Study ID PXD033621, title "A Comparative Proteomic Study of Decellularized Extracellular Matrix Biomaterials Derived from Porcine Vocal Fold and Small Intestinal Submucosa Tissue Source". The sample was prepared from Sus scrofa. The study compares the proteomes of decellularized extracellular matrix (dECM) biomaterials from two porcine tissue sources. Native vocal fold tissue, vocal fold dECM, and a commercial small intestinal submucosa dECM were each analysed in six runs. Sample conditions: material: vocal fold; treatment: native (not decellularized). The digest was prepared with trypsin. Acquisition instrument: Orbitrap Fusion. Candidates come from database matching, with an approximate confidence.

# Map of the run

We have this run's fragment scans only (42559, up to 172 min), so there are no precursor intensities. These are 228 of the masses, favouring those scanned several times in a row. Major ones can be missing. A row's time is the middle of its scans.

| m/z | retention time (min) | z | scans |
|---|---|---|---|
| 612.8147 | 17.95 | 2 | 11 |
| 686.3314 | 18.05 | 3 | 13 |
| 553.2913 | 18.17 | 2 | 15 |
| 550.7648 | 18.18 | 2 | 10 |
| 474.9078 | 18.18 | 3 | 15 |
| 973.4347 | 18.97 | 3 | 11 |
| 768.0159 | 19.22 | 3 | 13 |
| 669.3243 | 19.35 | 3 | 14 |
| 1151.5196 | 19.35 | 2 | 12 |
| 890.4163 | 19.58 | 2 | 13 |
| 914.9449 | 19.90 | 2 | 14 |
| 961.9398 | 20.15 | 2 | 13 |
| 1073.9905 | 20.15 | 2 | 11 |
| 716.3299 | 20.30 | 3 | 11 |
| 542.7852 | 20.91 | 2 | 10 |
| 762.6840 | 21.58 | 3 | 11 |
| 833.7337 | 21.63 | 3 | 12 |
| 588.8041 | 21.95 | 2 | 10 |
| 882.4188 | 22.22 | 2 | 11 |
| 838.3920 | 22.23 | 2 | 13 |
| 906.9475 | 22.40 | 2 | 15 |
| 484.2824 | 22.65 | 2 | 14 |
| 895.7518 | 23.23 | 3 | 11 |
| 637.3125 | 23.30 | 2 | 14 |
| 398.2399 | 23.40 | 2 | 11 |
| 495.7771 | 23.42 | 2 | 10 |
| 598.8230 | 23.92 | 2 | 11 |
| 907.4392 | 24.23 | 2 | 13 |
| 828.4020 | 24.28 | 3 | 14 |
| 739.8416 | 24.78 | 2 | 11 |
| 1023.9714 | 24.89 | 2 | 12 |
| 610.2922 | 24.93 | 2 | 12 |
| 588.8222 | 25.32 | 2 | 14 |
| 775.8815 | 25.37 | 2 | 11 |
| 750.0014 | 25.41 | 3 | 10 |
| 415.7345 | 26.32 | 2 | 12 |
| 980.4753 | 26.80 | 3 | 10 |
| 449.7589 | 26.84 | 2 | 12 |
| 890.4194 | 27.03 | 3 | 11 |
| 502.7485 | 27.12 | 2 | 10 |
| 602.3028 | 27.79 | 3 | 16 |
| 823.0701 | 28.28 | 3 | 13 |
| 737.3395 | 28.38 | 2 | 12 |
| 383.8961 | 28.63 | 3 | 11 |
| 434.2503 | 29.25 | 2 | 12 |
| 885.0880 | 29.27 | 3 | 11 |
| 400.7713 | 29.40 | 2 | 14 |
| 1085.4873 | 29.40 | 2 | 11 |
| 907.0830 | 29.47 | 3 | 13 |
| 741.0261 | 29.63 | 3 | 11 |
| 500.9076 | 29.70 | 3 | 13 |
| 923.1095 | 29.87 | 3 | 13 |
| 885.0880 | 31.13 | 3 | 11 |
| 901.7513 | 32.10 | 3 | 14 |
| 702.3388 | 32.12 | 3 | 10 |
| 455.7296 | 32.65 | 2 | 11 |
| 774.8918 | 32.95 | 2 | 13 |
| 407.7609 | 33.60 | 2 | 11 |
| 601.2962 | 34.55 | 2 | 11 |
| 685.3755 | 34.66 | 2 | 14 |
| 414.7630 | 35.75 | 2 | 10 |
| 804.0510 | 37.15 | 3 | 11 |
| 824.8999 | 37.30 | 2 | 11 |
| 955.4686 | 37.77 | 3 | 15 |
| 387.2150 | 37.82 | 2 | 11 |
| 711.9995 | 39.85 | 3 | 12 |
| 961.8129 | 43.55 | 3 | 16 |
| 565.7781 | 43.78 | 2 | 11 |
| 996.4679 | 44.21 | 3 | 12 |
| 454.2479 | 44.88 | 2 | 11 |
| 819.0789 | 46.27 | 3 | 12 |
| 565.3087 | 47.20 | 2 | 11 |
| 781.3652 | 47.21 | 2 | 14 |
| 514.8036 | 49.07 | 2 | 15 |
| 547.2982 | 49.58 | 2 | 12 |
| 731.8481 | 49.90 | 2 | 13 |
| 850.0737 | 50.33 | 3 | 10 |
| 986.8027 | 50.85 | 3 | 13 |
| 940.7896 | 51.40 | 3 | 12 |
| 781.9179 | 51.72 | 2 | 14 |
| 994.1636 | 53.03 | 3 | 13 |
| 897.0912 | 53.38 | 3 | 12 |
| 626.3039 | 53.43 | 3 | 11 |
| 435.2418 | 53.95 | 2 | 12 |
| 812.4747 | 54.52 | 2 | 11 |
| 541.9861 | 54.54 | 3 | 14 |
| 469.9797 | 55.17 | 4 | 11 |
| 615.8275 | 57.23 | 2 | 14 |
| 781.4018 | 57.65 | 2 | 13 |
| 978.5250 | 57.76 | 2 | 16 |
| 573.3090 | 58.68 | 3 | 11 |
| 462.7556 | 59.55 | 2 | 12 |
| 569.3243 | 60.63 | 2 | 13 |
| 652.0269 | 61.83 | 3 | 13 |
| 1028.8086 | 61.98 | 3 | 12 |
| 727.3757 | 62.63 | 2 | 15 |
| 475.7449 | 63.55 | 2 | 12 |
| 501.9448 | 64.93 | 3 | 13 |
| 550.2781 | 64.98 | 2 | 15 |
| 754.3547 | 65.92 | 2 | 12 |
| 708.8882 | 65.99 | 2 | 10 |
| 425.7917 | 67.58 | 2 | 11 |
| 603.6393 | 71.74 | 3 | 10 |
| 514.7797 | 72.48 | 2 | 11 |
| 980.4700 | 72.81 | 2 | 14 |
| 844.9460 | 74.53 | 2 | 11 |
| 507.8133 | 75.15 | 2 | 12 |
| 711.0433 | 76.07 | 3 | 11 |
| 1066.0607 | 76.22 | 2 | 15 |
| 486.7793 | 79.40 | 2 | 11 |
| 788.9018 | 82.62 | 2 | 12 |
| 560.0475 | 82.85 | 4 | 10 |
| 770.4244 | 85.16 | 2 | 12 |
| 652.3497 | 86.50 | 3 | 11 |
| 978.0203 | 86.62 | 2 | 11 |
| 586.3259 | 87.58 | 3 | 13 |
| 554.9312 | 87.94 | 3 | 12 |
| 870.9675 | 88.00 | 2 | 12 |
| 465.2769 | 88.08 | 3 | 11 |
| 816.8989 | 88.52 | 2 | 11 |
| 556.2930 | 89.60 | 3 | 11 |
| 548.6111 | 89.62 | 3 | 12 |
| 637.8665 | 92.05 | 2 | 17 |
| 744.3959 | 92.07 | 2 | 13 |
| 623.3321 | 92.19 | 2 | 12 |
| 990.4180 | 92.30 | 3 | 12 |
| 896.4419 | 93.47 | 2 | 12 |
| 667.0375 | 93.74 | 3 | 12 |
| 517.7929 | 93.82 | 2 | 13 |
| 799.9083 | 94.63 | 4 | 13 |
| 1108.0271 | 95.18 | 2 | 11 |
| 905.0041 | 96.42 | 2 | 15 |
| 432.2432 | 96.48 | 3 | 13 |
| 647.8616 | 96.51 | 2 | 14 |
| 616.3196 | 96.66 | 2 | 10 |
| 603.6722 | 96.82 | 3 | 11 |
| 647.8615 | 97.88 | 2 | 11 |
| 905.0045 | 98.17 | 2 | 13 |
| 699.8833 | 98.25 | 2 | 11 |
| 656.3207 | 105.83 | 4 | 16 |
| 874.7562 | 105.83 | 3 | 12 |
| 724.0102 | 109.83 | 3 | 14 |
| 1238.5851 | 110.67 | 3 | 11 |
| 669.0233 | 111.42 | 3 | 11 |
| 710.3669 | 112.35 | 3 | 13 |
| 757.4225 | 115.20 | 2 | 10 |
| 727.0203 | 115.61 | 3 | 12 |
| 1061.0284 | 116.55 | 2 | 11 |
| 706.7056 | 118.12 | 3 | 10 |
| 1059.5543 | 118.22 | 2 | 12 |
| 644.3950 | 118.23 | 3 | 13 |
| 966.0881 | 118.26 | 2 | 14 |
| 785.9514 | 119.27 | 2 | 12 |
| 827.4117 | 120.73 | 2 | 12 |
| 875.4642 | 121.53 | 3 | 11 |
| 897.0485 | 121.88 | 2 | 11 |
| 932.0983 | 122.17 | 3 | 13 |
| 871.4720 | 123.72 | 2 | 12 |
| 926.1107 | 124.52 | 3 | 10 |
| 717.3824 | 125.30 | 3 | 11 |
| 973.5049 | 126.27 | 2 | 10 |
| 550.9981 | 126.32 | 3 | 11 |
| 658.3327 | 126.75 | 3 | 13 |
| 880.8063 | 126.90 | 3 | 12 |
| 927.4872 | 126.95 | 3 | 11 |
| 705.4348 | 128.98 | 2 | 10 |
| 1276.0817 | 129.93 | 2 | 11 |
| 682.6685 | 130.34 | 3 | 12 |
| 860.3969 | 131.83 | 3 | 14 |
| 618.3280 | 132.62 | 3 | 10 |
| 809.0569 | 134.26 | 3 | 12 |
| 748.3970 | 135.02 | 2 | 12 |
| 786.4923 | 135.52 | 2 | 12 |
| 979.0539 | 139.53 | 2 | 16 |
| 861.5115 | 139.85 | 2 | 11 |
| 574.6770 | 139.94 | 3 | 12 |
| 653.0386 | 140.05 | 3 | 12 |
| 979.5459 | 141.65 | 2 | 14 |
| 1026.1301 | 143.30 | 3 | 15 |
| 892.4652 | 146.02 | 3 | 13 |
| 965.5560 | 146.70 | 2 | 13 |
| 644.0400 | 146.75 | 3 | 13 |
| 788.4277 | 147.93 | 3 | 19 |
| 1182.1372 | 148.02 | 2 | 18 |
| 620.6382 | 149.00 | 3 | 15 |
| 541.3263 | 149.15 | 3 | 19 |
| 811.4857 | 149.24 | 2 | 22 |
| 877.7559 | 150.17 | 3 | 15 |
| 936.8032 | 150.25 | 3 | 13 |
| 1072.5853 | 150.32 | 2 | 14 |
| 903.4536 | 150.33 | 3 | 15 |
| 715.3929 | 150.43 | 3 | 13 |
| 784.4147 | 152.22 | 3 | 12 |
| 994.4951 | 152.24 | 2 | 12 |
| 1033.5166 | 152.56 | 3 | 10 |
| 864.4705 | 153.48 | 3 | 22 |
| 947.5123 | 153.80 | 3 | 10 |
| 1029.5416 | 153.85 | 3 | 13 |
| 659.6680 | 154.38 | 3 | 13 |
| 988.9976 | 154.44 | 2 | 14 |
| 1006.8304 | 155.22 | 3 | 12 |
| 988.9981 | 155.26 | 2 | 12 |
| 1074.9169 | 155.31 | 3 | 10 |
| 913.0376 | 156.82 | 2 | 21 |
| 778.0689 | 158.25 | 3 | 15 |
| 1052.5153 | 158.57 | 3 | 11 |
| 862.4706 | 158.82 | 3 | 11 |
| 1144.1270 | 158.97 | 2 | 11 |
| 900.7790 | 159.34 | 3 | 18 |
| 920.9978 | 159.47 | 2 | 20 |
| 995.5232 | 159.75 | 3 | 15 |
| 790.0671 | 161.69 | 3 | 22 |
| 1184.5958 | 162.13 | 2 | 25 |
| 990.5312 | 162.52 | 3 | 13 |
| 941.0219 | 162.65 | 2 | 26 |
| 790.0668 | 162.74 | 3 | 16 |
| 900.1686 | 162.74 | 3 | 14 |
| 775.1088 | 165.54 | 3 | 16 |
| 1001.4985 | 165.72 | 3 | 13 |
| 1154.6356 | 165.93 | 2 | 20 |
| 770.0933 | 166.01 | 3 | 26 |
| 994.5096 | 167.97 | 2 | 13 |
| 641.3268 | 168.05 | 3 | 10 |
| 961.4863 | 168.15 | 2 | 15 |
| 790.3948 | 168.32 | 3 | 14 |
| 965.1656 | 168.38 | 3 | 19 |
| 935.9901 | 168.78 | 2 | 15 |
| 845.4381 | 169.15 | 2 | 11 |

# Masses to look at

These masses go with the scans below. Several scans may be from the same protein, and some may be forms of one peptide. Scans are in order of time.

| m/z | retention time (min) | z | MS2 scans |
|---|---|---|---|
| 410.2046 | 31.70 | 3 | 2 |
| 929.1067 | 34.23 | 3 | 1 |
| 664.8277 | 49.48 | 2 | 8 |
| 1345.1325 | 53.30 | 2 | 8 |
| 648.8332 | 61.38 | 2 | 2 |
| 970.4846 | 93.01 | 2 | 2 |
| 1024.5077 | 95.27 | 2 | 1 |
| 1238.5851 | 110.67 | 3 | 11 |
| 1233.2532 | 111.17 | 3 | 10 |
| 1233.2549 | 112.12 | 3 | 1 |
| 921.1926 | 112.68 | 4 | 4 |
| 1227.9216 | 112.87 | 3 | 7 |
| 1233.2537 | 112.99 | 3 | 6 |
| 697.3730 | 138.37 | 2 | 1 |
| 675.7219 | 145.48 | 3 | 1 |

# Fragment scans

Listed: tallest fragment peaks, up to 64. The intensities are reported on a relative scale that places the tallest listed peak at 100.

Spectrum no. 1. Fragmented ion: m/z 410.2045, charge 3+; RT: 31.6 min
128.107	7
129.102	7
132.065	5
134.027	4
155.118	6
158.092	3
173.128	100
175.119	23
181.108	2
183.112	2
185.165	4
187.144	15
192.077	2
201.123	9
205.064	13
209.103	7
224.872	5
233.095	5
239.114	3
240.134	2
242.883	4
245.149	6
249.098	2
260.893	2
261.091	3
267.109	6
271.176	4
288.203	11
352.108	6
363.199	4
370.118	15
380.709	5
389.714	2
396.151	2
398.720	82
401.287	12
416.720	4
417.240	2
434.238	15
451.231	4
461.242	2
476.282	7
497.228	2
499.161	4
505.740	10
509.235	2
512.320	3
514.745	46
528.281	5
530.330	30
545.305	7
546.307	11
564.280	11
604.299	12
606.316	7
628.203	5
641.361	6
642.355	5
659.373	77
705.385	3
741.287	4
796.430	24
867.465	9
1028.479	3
Suggested sequence: TVC[Carboxymethyl]AHEELLR
Estimated confidence: confident, 99%
Assigned peaks:
128.107	7	?
129.102	7	?
132.065	5	?
134.027	4	?
155.118	6	?
158.092	3	y1-NH3+
173.128	100	a2+
175.119	23	y1+
181.108	2	int. AH-CO
183.112	2	b2-H2O+
185.165	4	?
187.144	15	?
192.077	2	?
201.123	9	b2+
205.064	13	?
209.103	7	int. AH
224.872	5	?
233.095	5	int. VC[Carboxymethyl]-CO
239.114	3	int. HE-CO
240.134	2	?
242.883	4	?
245.149	6	?
249.098	2	int. HE-H2O
260.893	2	?
261.091	3	int. VC[Carboxymethyl]
267.109	6	int. HE
271.176	4	y2-NH3+
288.203	11	y2+
352.108	6	?
363.199	4	?
370.118	15	int. C[Carboxymethyl]AH
380.709	5	?
389.714	2	y6-H2O++
396.151	2	int. HEE
398.720	82	y6++
401.287	12	y3+
416.720	4	?
417.240	2	?
434.238	15	y7++
451.231	4	?
461.242	2	?
476.282	7	?
497.228	2	?
499.161	4	int. C[Carboxymethyl]AHE
505.740	10	y8-H2O++
509.235	2	int. HEEL
512.320	3	y4-H2O+
514.745	46	y8++
528.281	5	?
530.330	30	y4+
545.305	7	?
546.307	11	?
564.280	11	y9++
604.299	12	?
606.316	7	?
628.203	5	?
641.361	6	y5-H2O+
642.355	5	?
659.373	77	y5+
705.385	3	?
741.287	4	?
796.430	24	y6+
867.465	9	y7+
1028.479	3	y8+

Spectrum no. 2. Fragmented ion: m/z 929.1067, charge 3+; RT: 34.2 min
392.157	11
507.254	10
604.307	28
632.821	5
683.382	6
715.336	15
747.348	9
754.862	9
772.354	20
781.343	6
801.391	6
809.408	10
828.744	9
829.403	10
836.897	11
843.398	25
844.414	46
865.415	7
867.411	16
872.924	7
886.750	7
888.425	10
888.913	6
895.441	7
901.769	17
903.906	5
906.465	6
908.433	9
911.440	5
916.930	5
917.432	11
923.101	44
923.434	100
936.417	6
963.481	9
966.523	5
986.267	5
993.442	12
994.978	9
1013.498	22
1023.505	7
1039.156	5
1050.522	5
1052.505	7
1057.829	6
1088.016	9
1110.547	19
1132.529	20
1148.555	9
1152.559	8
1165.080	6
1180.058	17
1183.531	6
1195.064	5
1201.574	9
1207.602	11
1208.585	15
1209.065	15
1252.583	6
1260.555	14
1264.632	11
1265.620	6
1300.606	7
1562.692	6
Suggested sequence: QGPSGPSGERGPP[Oxidation]GPM[Oxidation]GPPGLAGPP[Oxidation]GESGR
Estimated confidence: doubtful, 35%
Close rivals: QGPSGPSGERGPP[Oxidation]GP[Oxidation]MGPPGLAGPP[Oxidation]GESGR [doubtful, 30%]
These differ only in where the modification sits.
Assigned peaks, taking the likeliest candidate:
392.157	11	?
507.254	10	y11++
604.307	28	y13++
632.821	5	y14++
683.382	6	?
715.336	15	y7+
747.348	9	?
754.862	9	y16++
772.354	20	y8+
781.343	6	b17-NH3++
801.391	6	?
809.408	10	?
828.744	9	?
829.403	10	?
836.897	11	?
843.398	25	y9+
844.414	46	?
865.415	7	?
867.411	16	y28+++
872.924	7	?
886.750	7	?
888.425	10	y19++
888.913	6	?
895.441	7	?
901.769	17	?
903.906	5	?
906.465	6	?
908.433	9	y20-NH3++
911.440	5	?
916.930	5	y20++
917.432	11	y20++ iso1
923.101	44	prec-H2O+++
923.434	100	prec-NH3+++
936.417	6	b10-NH3+
963.481	9	?
966.523	5	?
986.267	5	?
993.442	12	b11-NH3+
994.978	9	y21++
1013.498	22	y11+
1023.505	7	?
1039.156	5	?
1050.522	5	?
1052.505	7	?
1057.829	6	?
1088.016	9	y23++
1110.547	19	y12+
1132.529	20	b25-NH3++
1148.555	9	?
1152.559	8	?
1165.080	6	?
1180.058	17	y25++
1183.531	6	?
1195.064	5	?
1201.574	9	?
1207.602	11	y13+
1208.585	15	y26++
1209.065	15	?
1252.583	6	?
1260.555	14	b14-NH3+
1264.632	11	y14+
1265.620	6	?
1300.606	7	y28++
1562.692	6	?

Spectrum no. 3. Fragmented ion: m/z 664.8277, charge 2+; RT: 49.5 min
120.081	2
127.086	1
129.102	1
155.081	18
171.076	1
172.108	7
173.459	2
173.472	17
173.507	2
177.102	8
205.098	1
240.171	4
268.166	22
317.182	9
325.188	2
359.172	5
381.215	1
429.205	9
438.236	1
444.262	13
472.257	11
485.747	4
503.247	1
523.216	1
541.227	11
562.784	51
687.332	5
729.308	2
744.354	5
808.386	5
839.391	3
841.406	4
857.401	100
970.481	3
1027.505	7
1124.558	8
Suggested sequence: GFPGLP[Oxidation]GPSGEP[Oxidation]GK
Estimated confidence: leaning, 75%
Assigned peaks:
120.081	2	Imm-F
127.086	1	int. PG-CO
129.102	1	y1-H2O+
155.081	18	int. PG
171.076	1	int. P[Oxidation]G
172.108	7	?
173.459	2	?
173.472	17	?
173.507	2	?
177.102	8	a2+
205.098	1	b2+
240.171	4	?
268.166	22	int. PGL
317.182	9	y3+
325.188	2	?
359.172	5	b4+
381.215	1	int. PGLP[Oxidation]
429.205	9	y9++
438.236	1	int. PGLP[Oxidation]G
444.262	13	a5+
472.257	11	b5+
485.747	4	y10++
503.247	1	y5+
523.216	1	?
541.227	11	int. P[Oxidation]GPSGE
562.784	51	y12++
687.332	5	y7+
729.308	2	?
744.354	5	y8+
808.386	5	?
839.391	3	y9-H2O+
841.406	4	?
857.401	100	y9+
970.481	3	y10+
1027.505	7	y11+
1124.558	8	y12+

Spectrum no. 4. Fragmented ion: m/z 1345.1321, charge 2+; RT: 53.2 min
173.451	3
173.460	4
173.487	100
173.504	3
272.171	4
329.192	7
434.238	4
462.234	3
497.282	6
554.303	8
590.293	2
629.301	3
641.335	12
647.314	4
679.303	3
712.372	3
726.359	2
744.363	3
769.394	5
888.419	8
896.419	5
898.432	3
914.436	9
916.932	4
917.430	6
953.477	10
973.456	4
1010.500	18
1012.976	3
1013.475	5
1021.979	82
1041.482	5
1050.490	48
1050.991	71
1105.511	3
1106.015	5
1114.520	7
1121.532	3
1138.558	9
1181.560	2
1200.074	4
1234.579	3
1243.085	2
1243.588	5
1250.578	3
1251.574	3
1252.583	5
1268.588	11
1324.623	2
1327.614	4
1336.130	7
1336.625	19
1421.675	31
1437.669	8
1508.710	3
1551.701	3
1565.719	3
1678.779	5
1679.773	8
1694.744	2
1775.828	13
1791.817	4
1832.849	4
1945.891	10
Suggested sequence: GFSGLQGPP[Oxidation]GPP[Oxidation]GSPGEQGPSGASGPAGPR
Estimated confidence: fairly confident, 90%
Assigned peaks:
173.451	3	?
173.460	4	?
173.487	100	?
173.504	3	?
272.171	4	y2+
329.192	7	y3+
434.238	4	a5+
462.234	3	b5+
497.282	6	y5+
554.303	8	y6+
590.293	2	b6+
629.301	3	b7-H2O+
641.335	12	y7+
647.314	4	b7+
679.303	3	?
712.372	3	y8+
726.359	2	b8-H2O+
744.363	3	b8+
769.394	5	y9+
888.419	8	y20++
896.419	5	b10-H2O+
898.432	3	?
914.436	9	b10+
916.932	4	y21++
917.430	6	y21++ iso1
953.477	10	y11+
973.456	4	y22++
1010.500	18	y12+
1012.976	3	y23-H2O++
1013.475	5	y23-H2O++ iso1
1021.979	82	y23++
1041.482	5	y24-H2O++
1050.490	48	y24++
1050.991	71	y24++ iso1
1105.511	3	y25-H2O++
1106.015	5	y25-NH3++
1114.520	7	y25++
1121.532	3	y13-NH3+
1138.558	9	y13+
1181.560	2	b13+
1200.074	4	?
1234.579	3	y28-NH3++
1243.085	2	y28++
1243.588	5	y28++ iso1
1250.578	3	b14-H2O+
1251.574	3	b14-H2O+ iso1
1252.583	5	?
1268.588	11	b14+
1324.623	2	y15+
1327.614	4	?
1336.130	7	prec-H2O++
1336.625	19	prec-NH3++
1421.675	31	y16+
1437.669	8	?
1508.710	3	y17+
1551.701	3	b17+
1565.719	3	y18+
1678.779	5	y19+
1679.773	8	b18+
1694.744	2	?
1775.828	13	y20+
1791.817	4	?
1832.849	4	y21+
1945.891	10	y22+

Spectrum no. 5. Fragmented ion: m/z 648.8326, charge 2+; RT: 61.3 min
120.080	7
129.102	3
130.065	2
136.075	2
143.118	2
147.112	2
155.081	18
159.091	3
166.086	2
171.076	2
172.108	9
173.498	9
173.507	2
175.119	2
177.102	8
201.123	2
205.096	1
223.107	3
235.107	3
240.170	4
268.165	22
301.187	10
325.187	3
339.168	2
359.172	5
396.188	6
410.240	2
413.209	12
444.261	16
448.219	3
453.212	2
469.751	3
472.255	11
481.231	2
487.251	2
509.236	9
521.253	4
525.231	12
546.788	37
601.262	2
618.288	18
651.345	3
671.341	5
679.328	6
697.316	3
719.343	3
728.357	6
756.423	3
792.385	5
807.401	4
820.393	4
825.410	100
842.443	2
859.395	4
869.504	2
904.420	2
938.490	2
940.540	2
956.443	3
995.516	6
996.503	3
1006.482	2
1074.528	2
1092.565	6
Suggested sequence: GFPGLPGPSGEPGK
Estimated confidence: confident, 99%
Assigned peaks:
120.080	7	Imm-F
129.102	3	y1-H2O+
130.065	2	?
136.075	2	?
143.118	2	?
147.112	2	y1+
155.081	18	int. PG
159.091	3	?
166.086	2	?
171.076	2	?
172.108	9	?
173.498	9	?
173.507	2	?
175.119	2	?
177.102	8	a2+
201.123	2	?
205.096	1	b2+
223.107	3	?
235.107	3	?
240.170	4	?
268.165	22	int. PGL
301.187	10	y3+
325.187	3	int. GLPG
339.168	2	int. PGPS
359.172	5	b4+
396.188	6	int. PGPSG
410.240	2	?
413.209	12	y9++
444.261	16	a5+
448.219	3	?
453.212	2	?
469.751	3	y10++
472.255	11	b5+
481.231	2	?
487.251	2	y5+
509.236	9	?
521.253	4	?
525.231	12	int. PGPSGE
546.788	37	y12++
601.262	2	?
618.288	18	?
651.345	3	?
671.341	5	y7+
679.328	6	?
697.316	3	?
719.343	3	?
728.357	6	y8+
756.423	3	?
792.385	5	?
807.401	4	y9-H2O+
820.393	4	?
825.410	100	y9+
842.443	2	?
859.395	4	?
869.504	2	?
904.420	2	?
938.490	2	y10+
940.540	2	?
956.443	3	?
995.516	6	y11+
996.503	3	?
1006.482	2	?
1074.528	2	?
1092.565	6	y12+

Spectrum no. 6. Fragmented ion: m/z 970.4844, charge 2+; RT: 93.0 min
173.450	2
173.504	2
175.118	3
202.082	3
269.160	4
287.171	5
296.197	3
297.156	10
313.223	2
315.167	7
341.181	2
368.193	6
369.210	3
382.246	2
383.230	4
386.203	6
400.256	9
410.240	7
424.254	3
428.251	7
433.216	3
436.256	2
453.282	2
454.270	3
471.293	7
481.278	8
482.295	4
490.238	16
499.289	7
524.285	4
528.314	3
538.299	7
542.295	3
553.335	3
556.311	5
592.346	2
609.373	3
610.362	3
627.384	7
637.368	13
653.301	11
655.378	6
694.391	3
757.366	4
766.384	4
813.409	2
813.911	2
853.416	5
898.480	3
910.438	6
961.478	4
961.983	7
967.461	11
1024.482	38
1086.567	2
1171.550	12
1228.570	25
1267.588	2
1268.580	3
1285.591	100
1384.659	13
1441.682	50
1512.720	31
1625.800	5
Suggested sequence: GGSLLAGVGGFGGGSLYGGGGSR
Estimated confidence: confident, 99%
Assigned peaks:
173.450	2	?
173.504	2	?
175.118	3	y1+
202.082	3	b3+
269.160	4	?
287.171	5	a4+
296.197	3	?
297.156	10	b4-H2O+
313.223	2	?
315.167	7	b4+
341.181	2	?
368.193	6	?
369.210	3	?
382.246	2	?
383.230	4	?
386.203	6	?
400.256	9	a5+
410.240	7	b5-H2O+
424.254	3	?
428.251	7	b5+
433.216	3	y5+
436.256	2	?
453.282	2	?
454.270	3	?
471.293	7	a6+
481.278	8	b6-H2O+
482.295	4	?
490.238	16	y6+
499.289	7	b6+
524.285	4	?
528.314	3	a7+
538.299	7	b7-H2O+
542.295	3	?
553.335	3	?
556.311	5	b7+
592.346	2	?
609.373	3	?
610.362	3	?
627.384	7	a8+
637.368	13	b8-H2O+
653.301	11	y7+
655.378	6	b8+
694.391	3	b9-H2O+
757.366	4	?
766.384	4	y8+
813.409	2	y19++
813.911	2	y19++ iso1
853.416	5	y9+
898.480	3	b11-H2O+
910.438	6	y10+
961.478	4	prec-H2O++
961.983	7	prec-H2O++ iso1
967.461	11	y11+
1024.482	38	y12+
1086.567	2	?
1171.550	12	y13+
1228.570	25	y14+
1267.588	2	y15-H2O+
1268.580	3	?
1285.591	100	y15+
1384.659	13	y16+
1441.682	50	y17+
1512.720	31	y18+
1625.800	5	y19+

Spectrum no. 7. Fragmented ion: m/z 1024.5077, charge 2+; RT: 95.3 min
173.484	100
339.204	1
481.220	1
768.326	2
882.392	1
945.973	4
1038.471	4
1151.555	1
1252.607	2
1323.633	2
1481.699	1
Suggested sequence: DIPLQSAATLGVNPC[Carboxymethyl]TAYR
Estimated confidence: fairly confident, 90%
Assigned peaks:
173.484	100	?
339.204	1	?
481.220	1	?
768.326	2	y6+
882.392	1	y7+
945.973	4	?
1038.471	4	y9+
1151.555	1	y10+
1252.607	2	y11+
1323.633	2	y12+
1481.699	1	y14+

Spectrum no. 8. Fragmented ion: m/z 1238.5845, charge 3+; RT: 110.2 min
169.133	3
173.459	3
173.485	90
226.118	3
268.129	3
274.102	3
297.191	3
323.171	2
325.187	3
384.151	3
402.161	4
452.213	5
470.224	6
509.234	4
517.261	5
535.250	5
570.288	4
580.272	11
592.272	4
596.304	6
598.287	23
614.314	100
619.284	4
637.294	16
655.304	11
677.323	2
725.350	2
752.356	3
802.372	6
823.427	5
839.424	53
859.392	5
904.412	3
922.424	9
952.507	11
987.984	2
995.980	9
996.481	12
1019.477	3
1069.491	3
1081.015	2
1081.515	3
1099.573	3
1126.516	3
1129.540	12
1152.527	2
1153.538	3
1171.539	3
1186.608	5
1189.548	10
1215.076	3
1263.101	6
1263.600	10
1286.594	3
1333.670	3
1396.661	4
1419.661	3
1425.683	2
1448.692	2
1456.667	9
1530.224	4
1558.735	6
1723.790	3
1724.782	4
Suggested sequence: TGDAGPVGPPGPPGPPGPPGPPSGGFDFS[Phospho]FLPQPPQEK
Estimated confidence: tentative, 45%
Assigned peaks:
169.133	3	?
173.459	3	?
173.485	90	?
226.118	3	?
268.129	3	?
274.102	3	b3+
297.191	3	?
323.171	2	?
325.187	3	?
384.151	3	b5-H2O+
402.161	4	b5+
452.213	5	?
470.224	6	?
509.234	4	?
517.261	5	?
535.250	5	?
570.288	4	a7+
580.272	11	b7-H2O+
592.272	4	?
596.304	6	?
598.287	23	b7+
614.314	100	?
619.284	4	?
637.294	16	b8-H2O+
655.304	11	b8+
677.323	2	?
725.350	2	?
752.356	3	b9+
802.372	6	?
823.427	5	y7+
839.424	53	?
859.392	5	?
904.412	3	?
922.424	9	?
952.507	11	?
987.984	2	?
995.980	9	?
996.481	12	?
1019.477	3	?
1069.491	3	?
1081.015	2	?
1081.515	3	?
1099.573	3	?
1126.516	3	?
1129.540	12	?
1152.527	2	?
1153.538	3	y21++
1171.539	3	?
1186.608	5	?
1189.548	10	?
1215.076	3	?
1263.101	6	?
1263.600	10	?
1286.594	3	?
1333.670	3	b16-H2O+
1396.661	4	?
1419.661	3	?
1425.683	2	?
1448.692	2	?
1456.667	9	?
1530.224	4	y30++
1558.735	6	y31++
1723.790	3	?
1724.782	4	?

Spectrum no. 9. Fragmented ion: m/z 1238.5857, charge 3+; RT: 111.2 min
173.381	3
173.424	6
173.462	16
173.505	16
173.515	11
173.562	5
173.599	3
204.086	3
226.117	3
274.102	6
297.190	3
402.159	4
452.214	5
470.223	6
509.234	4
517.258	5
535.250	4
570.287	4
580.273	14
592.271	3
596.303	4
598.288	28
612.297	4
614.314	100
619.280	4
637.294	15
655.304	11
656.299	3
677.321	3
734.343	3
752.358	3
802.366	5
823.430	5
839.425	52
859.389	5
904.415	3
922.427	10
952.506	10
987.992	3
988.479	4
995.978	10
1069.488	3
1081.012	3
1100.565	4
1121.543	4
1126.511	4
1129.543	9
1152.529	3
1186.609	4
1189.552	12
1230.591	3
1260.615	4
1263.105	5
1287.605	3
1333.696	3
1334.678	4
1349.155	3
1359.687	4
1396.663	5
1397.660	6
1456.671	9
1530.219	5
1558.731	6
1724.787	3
Suggested sequence: TGDAGPVGPPGPPGPPGPPGPPSGGFDFS[Phospho]FLPQPPQEK
Estimated confidence: tentative, 45%
Assigned peaks:
173.381	3	?
173.424	6	?
173.462	16	?
173.505	16	?
173.515	11	?
173.562	5	?
173.599	3	?
204.086	3	?
226.117	3	int. AGP
274.102	6	b3+
297.190	3	?
402.159	4	b5+
452.214	5	int. PPQE
470.223	6	?
509.234	4	?
517.258	5	?
535.250	4	?
570.287	4	a7+
580.273	14	b7-H2O+
592.271	3	?
596.303	4	?
598.288	28	b7+
612.297	4	?
614.314	100	?
619.280	4	?
637.294	15	b8-H2O+
655.304	11	b8+
656.299	3	?
677.321	3	int. PQPPQE
734.343	3	b9-H2O+
752.358	3	b9+
802.366	5	?
823.430	5	y7+
839.425	52	?
859.389	5	?
904.415	3	?
922.427	10	?
952.506	10	?
987.992	3	?
988.479	4	?
995.978	10	?
1069.488	3	?
1081.012	3	?
1100.565	4	?
1121.543	4	?
1126.511	4	?
1129.543	9	?
1152.529	3	?
1186.609	4	?
1189.552	12	?
1230.591	3	?
1260.615	4	?
1263.105	5	?
1287.605	3	?
1333.696	3	?
1334.678	4	?
1349.155	3	?
1359.687	4	?
1396.663	5	?
1397.660	6	y11+
1456.671	9	?
1530.219	5	y30++
1558.731	6	y31++
1724.787	3	?

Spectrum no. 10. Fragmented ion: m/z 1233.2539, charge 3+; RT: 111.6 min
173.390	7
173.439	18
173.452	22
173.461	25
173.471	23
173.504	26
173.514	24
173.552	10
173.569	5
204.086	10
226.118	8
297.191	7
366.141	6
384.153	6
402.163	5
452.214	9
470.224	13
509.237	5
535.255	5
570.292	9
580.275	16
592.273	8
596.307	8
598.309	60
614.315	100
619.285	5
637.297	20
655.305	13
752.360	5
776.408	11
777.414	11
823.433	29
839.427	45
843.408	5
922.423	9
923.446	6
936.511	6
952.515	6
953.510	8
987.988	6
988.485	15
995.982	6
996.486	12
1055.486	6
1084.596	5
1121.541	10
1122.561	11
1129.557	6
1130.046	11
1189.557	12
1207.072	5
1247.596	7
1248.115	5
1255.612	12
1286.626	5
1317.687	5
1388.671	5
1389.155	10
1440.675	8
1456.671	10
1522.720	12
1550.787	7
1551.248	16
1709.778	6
Suggested sequence: TGDAGPVGPP[Oxidation]GP[Oxidation]PGPP[Oxidation]GPPGPPSGGFDFSFLPQP[Oxidation]PQEK
Estimated confidence: doubtful, 20%
Close rivals: TGDAGPVGPP[Oxidation]GP[Oxidation]PGPP[Oxidation]GPPGPPSGGFDFSFLPQPP[Oxidation]QEK [doubtful, 20%]
These differ only in where the modification sits.
Assigned peaks, taking the likeliest candidate:
173.390	7	?
173.439	18	?
173.452	22	?
173.461	25	?
173.471	23	?
173.504	26	?
173.514	24	?
173.552	10	?
173.569	5	?
204.086	10	?
226.118	8	int. AGP
297.191	7	?
366.141	6	?
384.153	6	b5-H2O+
402.163	5	b5+
452.214	9	?
470.224	13	?
509.237	5	?
535.255	5	int. PP[Oxidation]GP[Oxidation]PG
570.292	9	?
580.275	16	b7-H2O+
592.273	8	?
596.307	8	y5-H2O+
598.309	60	?
614.315	100	y5+
619.285	5	?
637.297	20	b8-H2O+
655.305	13	b8+
752.360	5	b9+
776.408	11	?
777.414	11	?
823.433	29	?
839.427	45	y7+
843.408	5	?
922.423	9	b11+
923.446	6	?
936.511	6	?
952.515	6	y8+
953.510	8	?
987.988	6	?
988.485	15	?
995.982	6	y18++
996.486	12	y18++ iso1
1055.486	6	?
1084.596	5	?
1121.541	10	y21++
1122.561	11	?
1129.557	6	?
1130.046	11	?
1189.557	12	b14+
1207.072	5	?
1247.596	7	?
1248.115	5	?
1255.612	12	?
1286.626	5	?
1317.687	5	?
1388.671	5	y27++
1389.155	10	?
1440.675	8	?
1456.671	10	b17+
1522.720	12	?
1550.787	7	?
1551.248	16	?
1709.778	6	?

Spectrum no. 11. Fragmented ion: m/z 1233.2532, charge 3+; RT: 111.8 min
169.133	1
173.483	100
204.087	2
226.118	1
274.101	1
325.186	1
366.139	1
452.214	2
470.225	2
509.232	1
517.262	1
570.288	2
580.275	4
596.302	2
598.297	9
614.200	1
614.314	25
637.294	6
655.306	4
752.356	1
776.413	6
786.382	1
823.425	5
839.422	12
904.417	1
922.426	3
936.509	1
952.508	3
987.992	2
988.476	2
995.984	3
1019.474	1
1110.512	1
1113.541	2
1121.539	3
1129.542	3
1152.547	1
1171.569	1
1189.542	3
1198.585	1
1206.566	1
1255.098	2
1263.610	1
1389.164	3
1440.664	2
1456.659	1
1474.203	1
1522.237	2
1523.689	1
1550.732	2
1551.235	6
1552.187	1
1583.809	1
Suggested sequence: TGDAGPVGPP[Oxidation]GPP[Oxidation]GPP[Oxidation]GPPGPPSGGFDFSFLPQPP[Oxidation]QEK
Estimated confidence: doubtful, 20%
Close rivals: TGDAGPVGPP[Oxidation]GPP[Oxidation]GPPGPP[Oxidation]GPPSGGFDFSFLPQPP[Oxidation]QEK [doubtful, 20%]
These differ only in where the modification sits.
Assigned peaks, taking the likeliest candidate:
169.133	1	?
173.483	100	?
204.087	2	?
226.118	1	int. AGP
274.101	1	b3+
325.186	1	int. AGPV
366.139	1	?
452.214	2	?
470.225	2	?
509.232	1	?
517.262	1	y4+
570.288	2	?
580.275	4	b7-H2O+
596.302	2	y5-H2O+
598.297	9	?
614.200	1	?
614.314	25	y5+
637.294	6	b8-H2O+
655.306	4	b8+
752.356	1	b9+
776.413	6	?
786.382	1	?
823.425	5	?
839.422	12	y7+
904.417	1	b11-H2O+
922.426	3	b11+
936.509	1	?
952.508	3	y8+
987.992	2	?
988.476	2	?
995.984	3	y18++
1019.474	1	b12+
1110.512	1	?
1113.541	2	?
1121.539	3	y21++
1129.542	3	?
1152.547	1	?
1171.569	1	?
1189.542	3	b14+
1198.585	1	?
1206.566	1	y23++
1255.098	2	y24++
1263.610	1	?
1389.164	3	?
1440.664	2	?
1456.659	1	b17+
1474.203	1	?
1522.237	2	y30++
1523.689	1	?
1550.732	2	y31++
1551.235	6	y31++ iso1
1552.187	1	?
1583.809	1	?

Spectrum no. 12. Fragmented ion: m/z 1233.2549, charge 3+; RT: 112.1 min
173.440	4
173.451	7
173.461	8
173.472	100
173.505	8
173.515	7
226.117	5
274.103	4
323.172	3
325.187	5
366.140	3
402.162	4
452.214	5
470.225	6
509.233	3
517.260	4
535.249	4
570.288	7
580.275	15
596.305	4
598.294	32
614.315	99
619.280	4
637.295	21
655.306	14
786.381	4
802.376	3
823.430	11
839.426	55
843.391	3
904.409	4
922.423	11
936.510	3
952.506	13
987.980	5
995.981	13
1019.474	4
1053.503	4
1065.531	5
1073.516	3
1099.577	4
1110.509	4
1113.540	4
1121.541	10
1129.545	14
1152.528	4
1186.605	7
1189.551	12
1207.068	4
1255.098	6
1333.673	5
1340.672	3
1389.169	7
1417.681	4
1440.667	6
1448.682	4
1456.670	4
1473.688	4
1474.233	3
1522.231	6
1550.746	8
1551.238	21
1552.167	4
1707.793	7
Suggested sequence: TGDAGPVGPP[Oxidation]GPP[Oxidation]GPP[Oxidation]GPPGPPSGGFDFSFLPQPP[Oxidation]QEK
Estimated confidence: doubtful, 20%
Close rivals: TGDAGPVGPP[Oxidation]GPP[Oxidation]GPPGPP[Oxidation]GPPSGGFDFSFLPQPP[Oxidation]QEK [doubtful, 15%]
These differ only in where the modification sits.
Assigned peaks, taking the likeliest candidate:
173.440	4	?
173.451	7	?
173.461	8	?
173.472	100	?
173.505	8	?
173.515	7	?
226.117	5	int. PQ
274.103	4	b3+
323.172	3	int. PQP
325.187	5	int. AGPV
366.140	3	?
402.162	4	b5+
452.214	5	?
470.225	6	?
509.233	3	?
517.260	4	y4+
535.249	4	int. PP[Oxidation]GPP[Oxidation]G
570.288	7	?
580.275	15	b7-H2O+
596.305	4	y5-H2O+
598.294	32	?
614.315	99	y5+
619.280	4	?
637.295	21	b8-H2O+
655.306	14	b8+
786.381	4	?
802.376	3	?
823.430	11	?
839.426	55	y7+
843.391	3	?
904.409	4	b11-H2O+
922.423	11	b11+
936.510	3	?
952.506	13	y8+
987.980	5	?
995.981	13	y18++
1019.474	4	b12+
1053.503	4	?
1065.531	5	?
1073.516	3	?
1099.577	4	y9+
1110.509	4	?
1113.540	4	?
1121.541	10	y21++
1129.545	14	?
1152.528	4	?
1186.605	7	y10+
1189.551	12	b14+
1207.068	4	?
1255.098	6	y24++
1333.673	5	y11+
1340.672	3	?
1389.169	7	?
1417.681	4	?
1440.667	6	?
1448.682	4	y12+
1456.670	4	b17+
1473.688	4	y29++
1474.233	3	?
1522.231	6	y30++
1550.746	8	y31++
1551.238	21	y31++ iso1
1552.167	4	?
1707.793	7	b20+

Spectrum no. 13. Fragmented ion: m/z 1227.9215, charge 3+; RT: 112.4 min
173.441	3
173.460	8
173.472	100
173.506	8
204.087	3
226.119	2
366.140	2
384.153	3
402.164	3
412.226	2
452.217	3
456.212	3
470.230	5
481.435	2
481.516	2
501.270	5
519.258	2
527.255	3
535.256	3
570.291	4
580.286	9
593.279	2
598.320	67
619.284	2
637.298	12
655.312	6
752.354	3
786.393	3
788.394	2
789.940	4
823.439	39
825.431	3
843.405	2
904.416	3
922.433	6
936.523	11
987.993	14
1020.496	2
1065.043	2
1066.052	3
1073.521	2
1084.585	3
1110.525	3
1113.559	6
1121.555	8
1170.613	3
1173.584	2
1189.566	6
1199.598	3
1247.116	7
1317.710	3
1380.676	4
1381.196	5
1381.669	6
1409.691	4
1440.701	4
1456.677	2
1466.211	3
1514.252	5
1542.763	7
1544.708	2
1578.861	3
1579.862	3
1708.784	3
Suggested sequence: TGDAGPVGPP[Oxidation]GP[Oxidation]PGPP[Oxidation]GPPGPPSGGFDFSFLPQPPQEK
Estimated confidence: doubtful, 15%
Close rivals: TGDAGPVGPP[Oxidation]GPP[Oxidation]GPPGP[Oxidation]PGPPSGGFDFSFLPQPPQEK [doubtful, 15%]; TGDAGPVGPP[Oxidation]GP[Oxidation]PGPPGPP[Oxidation]GPPSGGFDFSFLPQPPQEK [doubtful, 5%]
These differ only in where the modification sits.
Assigned peaks, taking the likeliest candidate:
173.441	3	?
173.460	8	?
173.472	100	?
173.506	8	?
204.087	3	?
226.119	2	int. PQ
366.140	2	?
384.153	3	b5-H2O+
402.164	3	b5+
412.226	2	y7++
452.217	3	int. PPQE
456.212	3	?
470.230	5	?
481.435	2	?
481.516	2	?
501.270	5	y4+
519.258	2	int. PGPP[Oxidation]GP
527.255	3	?
535.256	3	int. PP[Oxidation]GP[Oxidation]PG
570.291	4	?
580.286	9	b7-H2O+
593.279	2	?
598.320	67	y5+
619.284	2	?
637.298	12	b8-H2O+
655.312	6	b8+
752.354	3	b9+
786.393	3	?
788.394	2	?
789.940	4	?
823.439	39	y7+
825.431	3	?
843.405	2	?
904.416	3	b11-H2O+
922.433	6	b11+
936.523	11	y8+
987.993	14	y18++
1020.496	2	?
1065.043	2	y20++
1066.052	3	?
1073.521	2	?
1084.585	3	?
1110.525	3	?
1113.559	6	y21++
1121.555	8	?
1170.613	3	y10+
1173.584	2	?
1189.566	6	b14+
1199.598	3	?
1247.116	7	y24++
1317.710	3	y11+
1380.676	4	y27++
1381.196	5	?
1381.669	6	b16-H2O+
1409.691	4	?
1440.701	4	?
1456.677	2	b17+
1466.211	3	?
1514.252	5	y30++
1542.763	7	y31++
1544.708	2	?
1578.861	3	?
1579.862	3	?
1708.784	3	?

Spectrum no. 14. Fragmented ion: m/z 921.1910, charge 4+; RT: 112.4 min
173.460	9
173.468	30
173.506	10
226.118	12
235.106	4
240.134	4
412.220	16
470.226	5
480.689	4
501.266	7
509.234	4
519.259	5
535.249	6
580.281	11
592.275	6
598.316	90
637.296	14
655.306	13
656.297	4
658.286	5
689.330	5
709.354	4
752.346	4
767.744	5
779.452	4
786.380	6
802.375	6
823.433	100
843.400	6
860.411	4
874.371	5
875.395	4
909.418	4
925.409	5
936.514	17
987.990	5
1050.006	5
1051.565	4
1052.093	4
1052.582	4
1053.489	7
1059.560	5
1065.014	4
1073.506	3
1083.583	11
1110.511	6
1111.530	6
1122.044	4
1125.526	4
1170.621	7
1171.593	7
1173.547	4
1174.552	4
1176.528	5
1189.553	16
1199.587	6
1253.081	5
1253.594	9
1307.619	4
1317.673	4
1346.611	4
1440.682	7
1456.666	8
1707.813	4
Suggested sequence: TGDAGPVGPP[Oxidation]GPP[Oxidation]GP[Oxidation]PGPPGPPSGGFDFSFLPQPPQEK
Estimated confidence: doubtful, 10%
Close rivals: TGDAGPVGPP[Oxidation]GP[Oxidation]PGPP[Oxidation]GPPGPPSGGFDFSFLPQPPQEK [doubtful, 10%]; TGDAGPVGPP[Oxidation]GPPGP[Oxidation]P[Oxidation]GPPGPPSGGFDFSFLPQPPQEK [doubtful, 5%]
These differ only in where the modification sits.
Assigned peaks, taking the likeliest candidate:
173.460	9	?
173.468	30	?
173.506	10	?
226.118	12	int. PQ
235.106	4	int. FS
240.134	4	?
412.220	16	y7++
470.226	5	?
480.689	4	?
501.266	7	y4+
509.234	4	?
519.259	5	int. P[Oxidation]PGPPG
535.249	6	int. PP[Oxidation]GPP[Oxidation]G
580.281	11	b7-H2O+
592.275	6	?
598.316	90	y5+
637.296	14	b8-H2O+
655.306	13	b8+
656.297	4	?
658.286	5	?
689.330	5	?
709.354	4	y6-NH3+
752.346	4	b9+
767.744	5	?
779.452	4	?
786.380	6	?
802.375	6	?
823.433	100	y7+
843.400	6	?
860.411	4	?
874.371	5	?
875.395	4	?
909.418	4	?
925.409	5	?
936.514	17	y8+
987.990	5	y18++
1050.006	5	?
1051.565	4	?
1052.093	4	?
1052.582	4	?
1053.489	7	?
1059.560	5	?
1065.014	4	y20++
1073.506	3	?
1083.583	11	y9+
1110.511	6	?
1111.530	6	?
1122.044	4	?
1125.526	4	?
1170.621	7	y10+
1171.593	7	?
1173.547	4	?
1174.552	4	?
1176.528	5	?
1189.553	16	b14+
1199.587	6	?
1253.081	5	?
1253.594	9	?
1307.619	4	?
1317.673	4	y11+
1346.611	4	?
1440.682	7	?
1456.666	8	b17+
1707.813	4	b20+

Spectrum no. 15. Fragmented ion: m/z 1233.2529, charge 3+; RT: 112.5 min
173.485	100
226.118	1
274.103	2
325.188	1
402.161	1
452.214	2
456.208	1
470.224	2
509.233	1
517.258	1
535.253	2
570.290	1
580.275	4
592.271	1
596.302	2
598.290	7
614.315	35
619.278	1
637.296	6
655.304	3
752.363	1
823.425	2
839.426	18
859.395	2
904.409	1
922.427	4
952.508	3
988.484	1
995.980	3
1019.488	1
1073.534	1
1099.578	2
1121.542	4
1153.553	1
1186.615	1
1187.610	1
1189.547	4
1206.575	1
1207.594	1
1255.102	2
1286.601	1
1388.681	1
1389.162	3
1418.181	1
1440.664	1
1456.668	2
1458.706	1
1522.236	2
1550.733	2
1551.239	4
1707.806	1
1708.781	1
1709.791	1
Suggested sequence: TGDAGPVGPP[Oxidation]GPP[Oxidation]GPP[Oxidation]GPPGPPSGGFDFSFLPQPP[Oxidation]QEK
Estimated confidence: doubtful, 35%
Assigned peaks:
173.485	100	?
226.118	1	int. PQ
274.103	2	b3+
325.188	1	int. AGPV
402.161	1	b5+
452.214	2	?
456.208	1	?
470.224	2	?
509.233	1	?
517.258	1	y4+
535.253	2	int. PP[Oxidation]GPP[Oxidation]G
570.290	1	a7+
580.275	4	b7-H2O+
592.271	1	?
596.302	2	y5-H2O+
598.290	7	b7+
614.315	35	y5+
619.278	1	?
637.296	6	b8-H2O+
655.304	3	b8+
752.363	1	b9+
823.425	2	?
839.426	18	y7+
859.395	2	?
904.409	1	b11-H2O+
922.427	4	b11+
952.508	3	y8+
988.484	1	?
995.980	3	y18++
1019.488	1	b12+
1073.534	1	?
1099.578	2	y9+
1121.542	4	y21++
1153.553	1	?
1186.615	1	y10+
1187.610	1	y10+ iso1
1189.547	4	b14+
1206.575	1	y23++
1207.594	1	?
1255.102	2	y24++
1286.601	1	b15+
1388.681	1	y27++
1389.162	3	?
1418.181	1	?
1440.664	1	?
1456.668	2	b17+
1458.706	1	?
1522.236	2	y30++
1550.733	2	y31++
1551.239	4	y31++ iso1
1707.806	1	b20+
1708.781	1	?
1709.791	1	?

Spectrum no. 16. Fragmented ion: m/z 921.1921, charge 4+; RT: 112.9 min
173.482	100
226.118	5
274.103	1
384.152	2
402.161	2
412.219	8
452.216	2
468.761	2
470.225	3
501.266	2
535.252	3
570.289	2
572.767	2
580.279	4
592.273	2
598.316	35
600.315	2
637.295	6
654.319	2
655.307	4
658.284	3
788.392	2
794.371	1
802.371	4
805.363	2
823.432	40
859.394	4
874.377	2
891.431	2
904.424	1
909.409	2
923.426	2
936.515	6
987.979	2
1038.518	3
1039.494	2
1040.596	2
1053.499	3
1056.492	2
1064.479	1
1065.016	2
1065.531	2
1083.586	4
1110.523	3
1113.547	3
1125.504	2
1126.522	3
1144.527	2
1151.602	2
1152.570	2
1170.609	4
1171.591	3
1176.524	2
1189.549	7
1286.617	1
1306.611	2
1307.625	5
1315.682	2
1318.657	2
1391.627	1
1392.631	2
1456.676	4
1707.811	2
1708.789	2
Suggested sequence: TGDAGPVGPP[Oxidation]GPP[Oxidation]GPP[Oxidation]GPPGPPSGGFDFSFLPQPPQEK
Estimated confidence: doubtful, 30%
Assigned peaks:
173.482	100	?
226.118	5	int. PQ
274.103	1	b3+
384.152	2	b5-H2O+
402.161	2	b5+
412.219	8	y7++
452.216	2	int. PPQE
468.761	2	y8++
470.225	3	?
501.266	2	y4+
535.252	3	int. PP[Oxidation]GPP[Oxidation]G
570.289	2	?
572.767	2	?
580.279	4	b7-H2O+
592.273	2	?
598.316	35	y5+
600.315	2	?
637.295	6	b8-H2O+
654.319	2	?
655.307	4	b8+
658.284	3	?
788.392	2	?
794.371	1	?
802.371	4	?
805.363	2	?
823.432	40	y7+
859.394	4	?
874.377	2	?
891.431	2	?
904.424	1	b11-H2O+
909.409	2	?
923.426	2	?
936.515	6	y8+
987.979	2	y18++
1038.518	3	?
1039.494	2	?
1040.596	2	?
1053.499	3	?
1056.492	2	y20-NH3++
1064.479	1	?
1065.016	2	y20++
1065.531	2	?
1083.586	4	y9+
1110.523	3	?
1113.547	3	y21++
1125.504	2	?
1126.522	3	?
1144.527	2	?
1151.602	2	?
1152.570	2	?
1170.609	4	y10+
1171.591	3	?
1176.524	2	?
1189.549	7	b14+
1286.617	1	b15+
1306.611	2	?
1307.625	5	?
1315.682	2	?
1318.657	2	?
1391.627	1	?
1392.631	2	?
1456.676	4	b17+
1707.811	2	b20+
1708.789	2	?

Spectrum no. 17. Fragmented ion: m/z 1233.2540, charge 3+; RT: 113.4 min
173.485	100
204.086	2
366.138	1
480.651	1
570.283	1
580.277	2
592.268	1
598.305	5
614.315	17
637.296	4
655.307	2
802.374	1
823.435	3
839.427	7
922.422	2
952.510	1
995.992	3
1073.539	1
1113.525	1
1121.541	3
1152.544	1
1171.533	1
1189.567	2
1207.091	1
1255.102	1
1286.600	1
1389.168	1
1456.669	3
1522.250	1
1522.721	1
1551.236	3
Suggested sequence: TGDAGPVGPP[Oxidation]GP[Oxidation]PGPP[Oxidation]GPPGPPSGGFDFSFLPQP[Oxidation]PQEK
Estimated confidence: doubtful, 15%
Close rivals: TGDAGPVGP[Oxidation]PGPP[Oxidation]GPP[Oxidation]GPPGPPSGGFDFSFLPQP[Oxidation]PQEK [doubtful, 15%]
These differ only in where the modification sits.
Assigned peaks, taking the likeliest candidate:
173.485	100	?
204.086	2	?
366.138	1	?
480.651	1	?
570.283	1	?
580.277	2	b7-H2O+
592.268	1	?
598.305	5	?
614.315	17	y5+
637.296	4	b8-H2O+
655.307	2	b8+
802.374	1	?
823.435	3	?
839.427	7	y7+
922.422	2	b11+
952.510	1	y8+
995.992	3	y18++
1073.539	1	?
1113.525	1	?
1121.541	3	y21++
1152.544	1	?
1171.533	1	b14-H2O+
1189.567	2	b14+
1207.091	1	?
1255.102	1	y24++
1286.600	1	b15+
1389.168	1	?
1456.669	3	b17+
1522.250	1	y30++
1522.721	1	?
1551.236	3	?

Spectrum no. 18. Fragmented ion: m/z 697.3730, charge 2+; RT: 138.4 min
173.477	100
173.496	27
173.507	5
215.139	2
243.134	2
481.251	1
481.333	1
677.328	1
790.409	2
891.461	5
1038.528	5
Suggested sequence: ELIFTLC[Carboxymethyl]DLIR
Estimated confidence: fairly confident, 90%
Assigned peaks:
173.477	100	?
173.496	27	?
173.507	5	?
215.139	2	a2+
243.134	2	b2+
481.251	1	?
481.333	1	?
677.328	1	y5+
790.409	2	y6+
891.461	5	y7+
1038.528	5	y8+

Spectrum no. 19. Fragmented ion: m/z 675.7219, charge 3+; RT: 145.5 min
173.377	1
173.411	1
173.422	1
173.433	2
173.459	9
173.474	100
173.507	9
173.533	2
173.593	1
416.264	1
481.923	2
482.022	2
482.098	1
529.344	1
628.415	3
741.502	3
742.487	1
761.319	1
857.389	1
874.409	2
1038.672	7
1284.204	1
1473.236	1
Suggested sequence: FGAQNENLLPSILVLLQR
Estimated confidence: fairly confident, 90%
Assigned peaks:
173.377	1	?
173.411	1	?
173.422	1	?
173.433	2	?
173.459	9	?
173.474	100	?
173.507	9	?
173.533	2	?
173.593	1	?
416.264	1	y3+
481.923	2	?
482.022	2	?
482.098	1	?
529.344	1	y4+
628.415	3	y5+
741.502	3	y6+
742.487	1	?
761.319	1	b7+
857.389	1	b8-NH3+
874.409	2	b8+
1038.672	7	y9+
1284.204	1	?
1473.236	1	?

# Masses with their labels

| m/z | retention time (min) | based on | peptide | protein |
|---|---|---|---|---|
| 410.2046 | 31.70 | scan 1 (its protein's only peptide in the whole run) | TVC[Carboxymethyl]AHEELLR | Microfibrillar-associated protein 2 (A0A8D0MTF1) (rests on one peptide) |
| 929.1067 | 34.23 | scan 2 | QGPSGPSGERGPP[Oxidation]GPM[Oxidation]GPPGLAGPP[Oxidation]GESGR (only a guess) | COL1A1, if the peptide is right |
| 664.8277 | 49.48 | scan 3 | GFPGLP[Oxidation]GPSGEP[Oxidation]GK (uncertain) | COL1A1, if the peptide is right |
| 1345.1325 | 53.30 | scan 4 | GFSGLQGPP[Oxidation]GPP[Oxidation]GSPGEQGPSGASGPAGPR | COL1A1 |
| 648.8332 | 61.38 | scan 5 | GFPGLPGPSGEPGK | COL1A1 |
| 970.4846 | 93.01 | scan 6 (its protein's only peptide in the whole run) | GGSLLAGVGGFGGGSLYGGGGSR | KRT15 (or a close relative) (rests on one peptide) |
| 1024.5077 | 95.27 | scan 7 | DIPLQSAATLGVNPC[Carboxymethyl]TAYR | MECR |
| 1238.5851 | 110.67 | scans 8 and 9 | TGDAGPVGPPGPPGPPGPPGPPSGGFDFS[Phospho]FLPQPPQEK (only a guess) | COL1A1, if the peptide is right |
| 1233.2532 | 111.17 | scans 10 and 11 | TGDAGPVGPP[Oxidation]GPP[Oxidation]GPP[Oxidation]GPPGPPSGGFDFSFLPQPP[Oxidation]QEK (only a guess) | COL1A1, if the peptide is right |
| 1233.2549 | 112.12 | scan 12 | TGDAGPVGPP[Oxidation]GPP[Oxidation]GPP[Oxidation]GPPGPPSGGFDFSFLPQPP[Oxidation]QEK (only a guess) | COL1A1, if the peptide is right |
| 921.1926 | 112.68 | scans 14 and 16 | TGDAGPVGPP[Oxidation]GPP[Oxidation]GPP[Oxidation]GPPGPPSGGFDFSFLPQPPQEK (only a guess) | COL1A1, if the peptide is right |
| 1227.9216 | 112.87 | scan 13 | TGDAGPVGPP[Oxidation]GP[Oxidation]PGPP[Oxidation]GPPGPPSGGFDFSFLPQPPQEK (only a guess) | COL1A1, if the peptide is right |
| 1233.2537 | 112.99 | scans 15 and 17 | TGDAGPVGPP[Oxidation]GPP[Oxidation]GPP[Oxidation]GPPGPPSGGFDFSFLPQPP[Oxidation]QEK (only a guess) | COL1A1, if the peptide is right |
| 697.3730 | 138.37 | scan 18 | ELIFTLC[Carboxymethyl]DLIR | MECR |
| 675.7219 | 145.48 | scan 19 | FGAQNENLLPSILVLLQR | Coatomer subunit gamma (A0A4X1VWZ7) |

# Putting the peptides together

- Scans 4 and 5: 2 peptides of Collagen type I alpha 1 chain (COL1A1, A0A8D1NJM6). These scans cover residues 973-986 and 1114-1143 of its 1486 residues. Scans 2, 3, 8, 9, 10, 11, 12, 13, 14, 15, 16 and 17 may belong here too.
- Scans 7 and 18: 2 peptides of Enoyl-[acyl-carrier-protein] reductase, mitochondrial (MECR, A0A8D1Q9W1). These scans cover residues 156-174 and 378-388 of its 426 residues.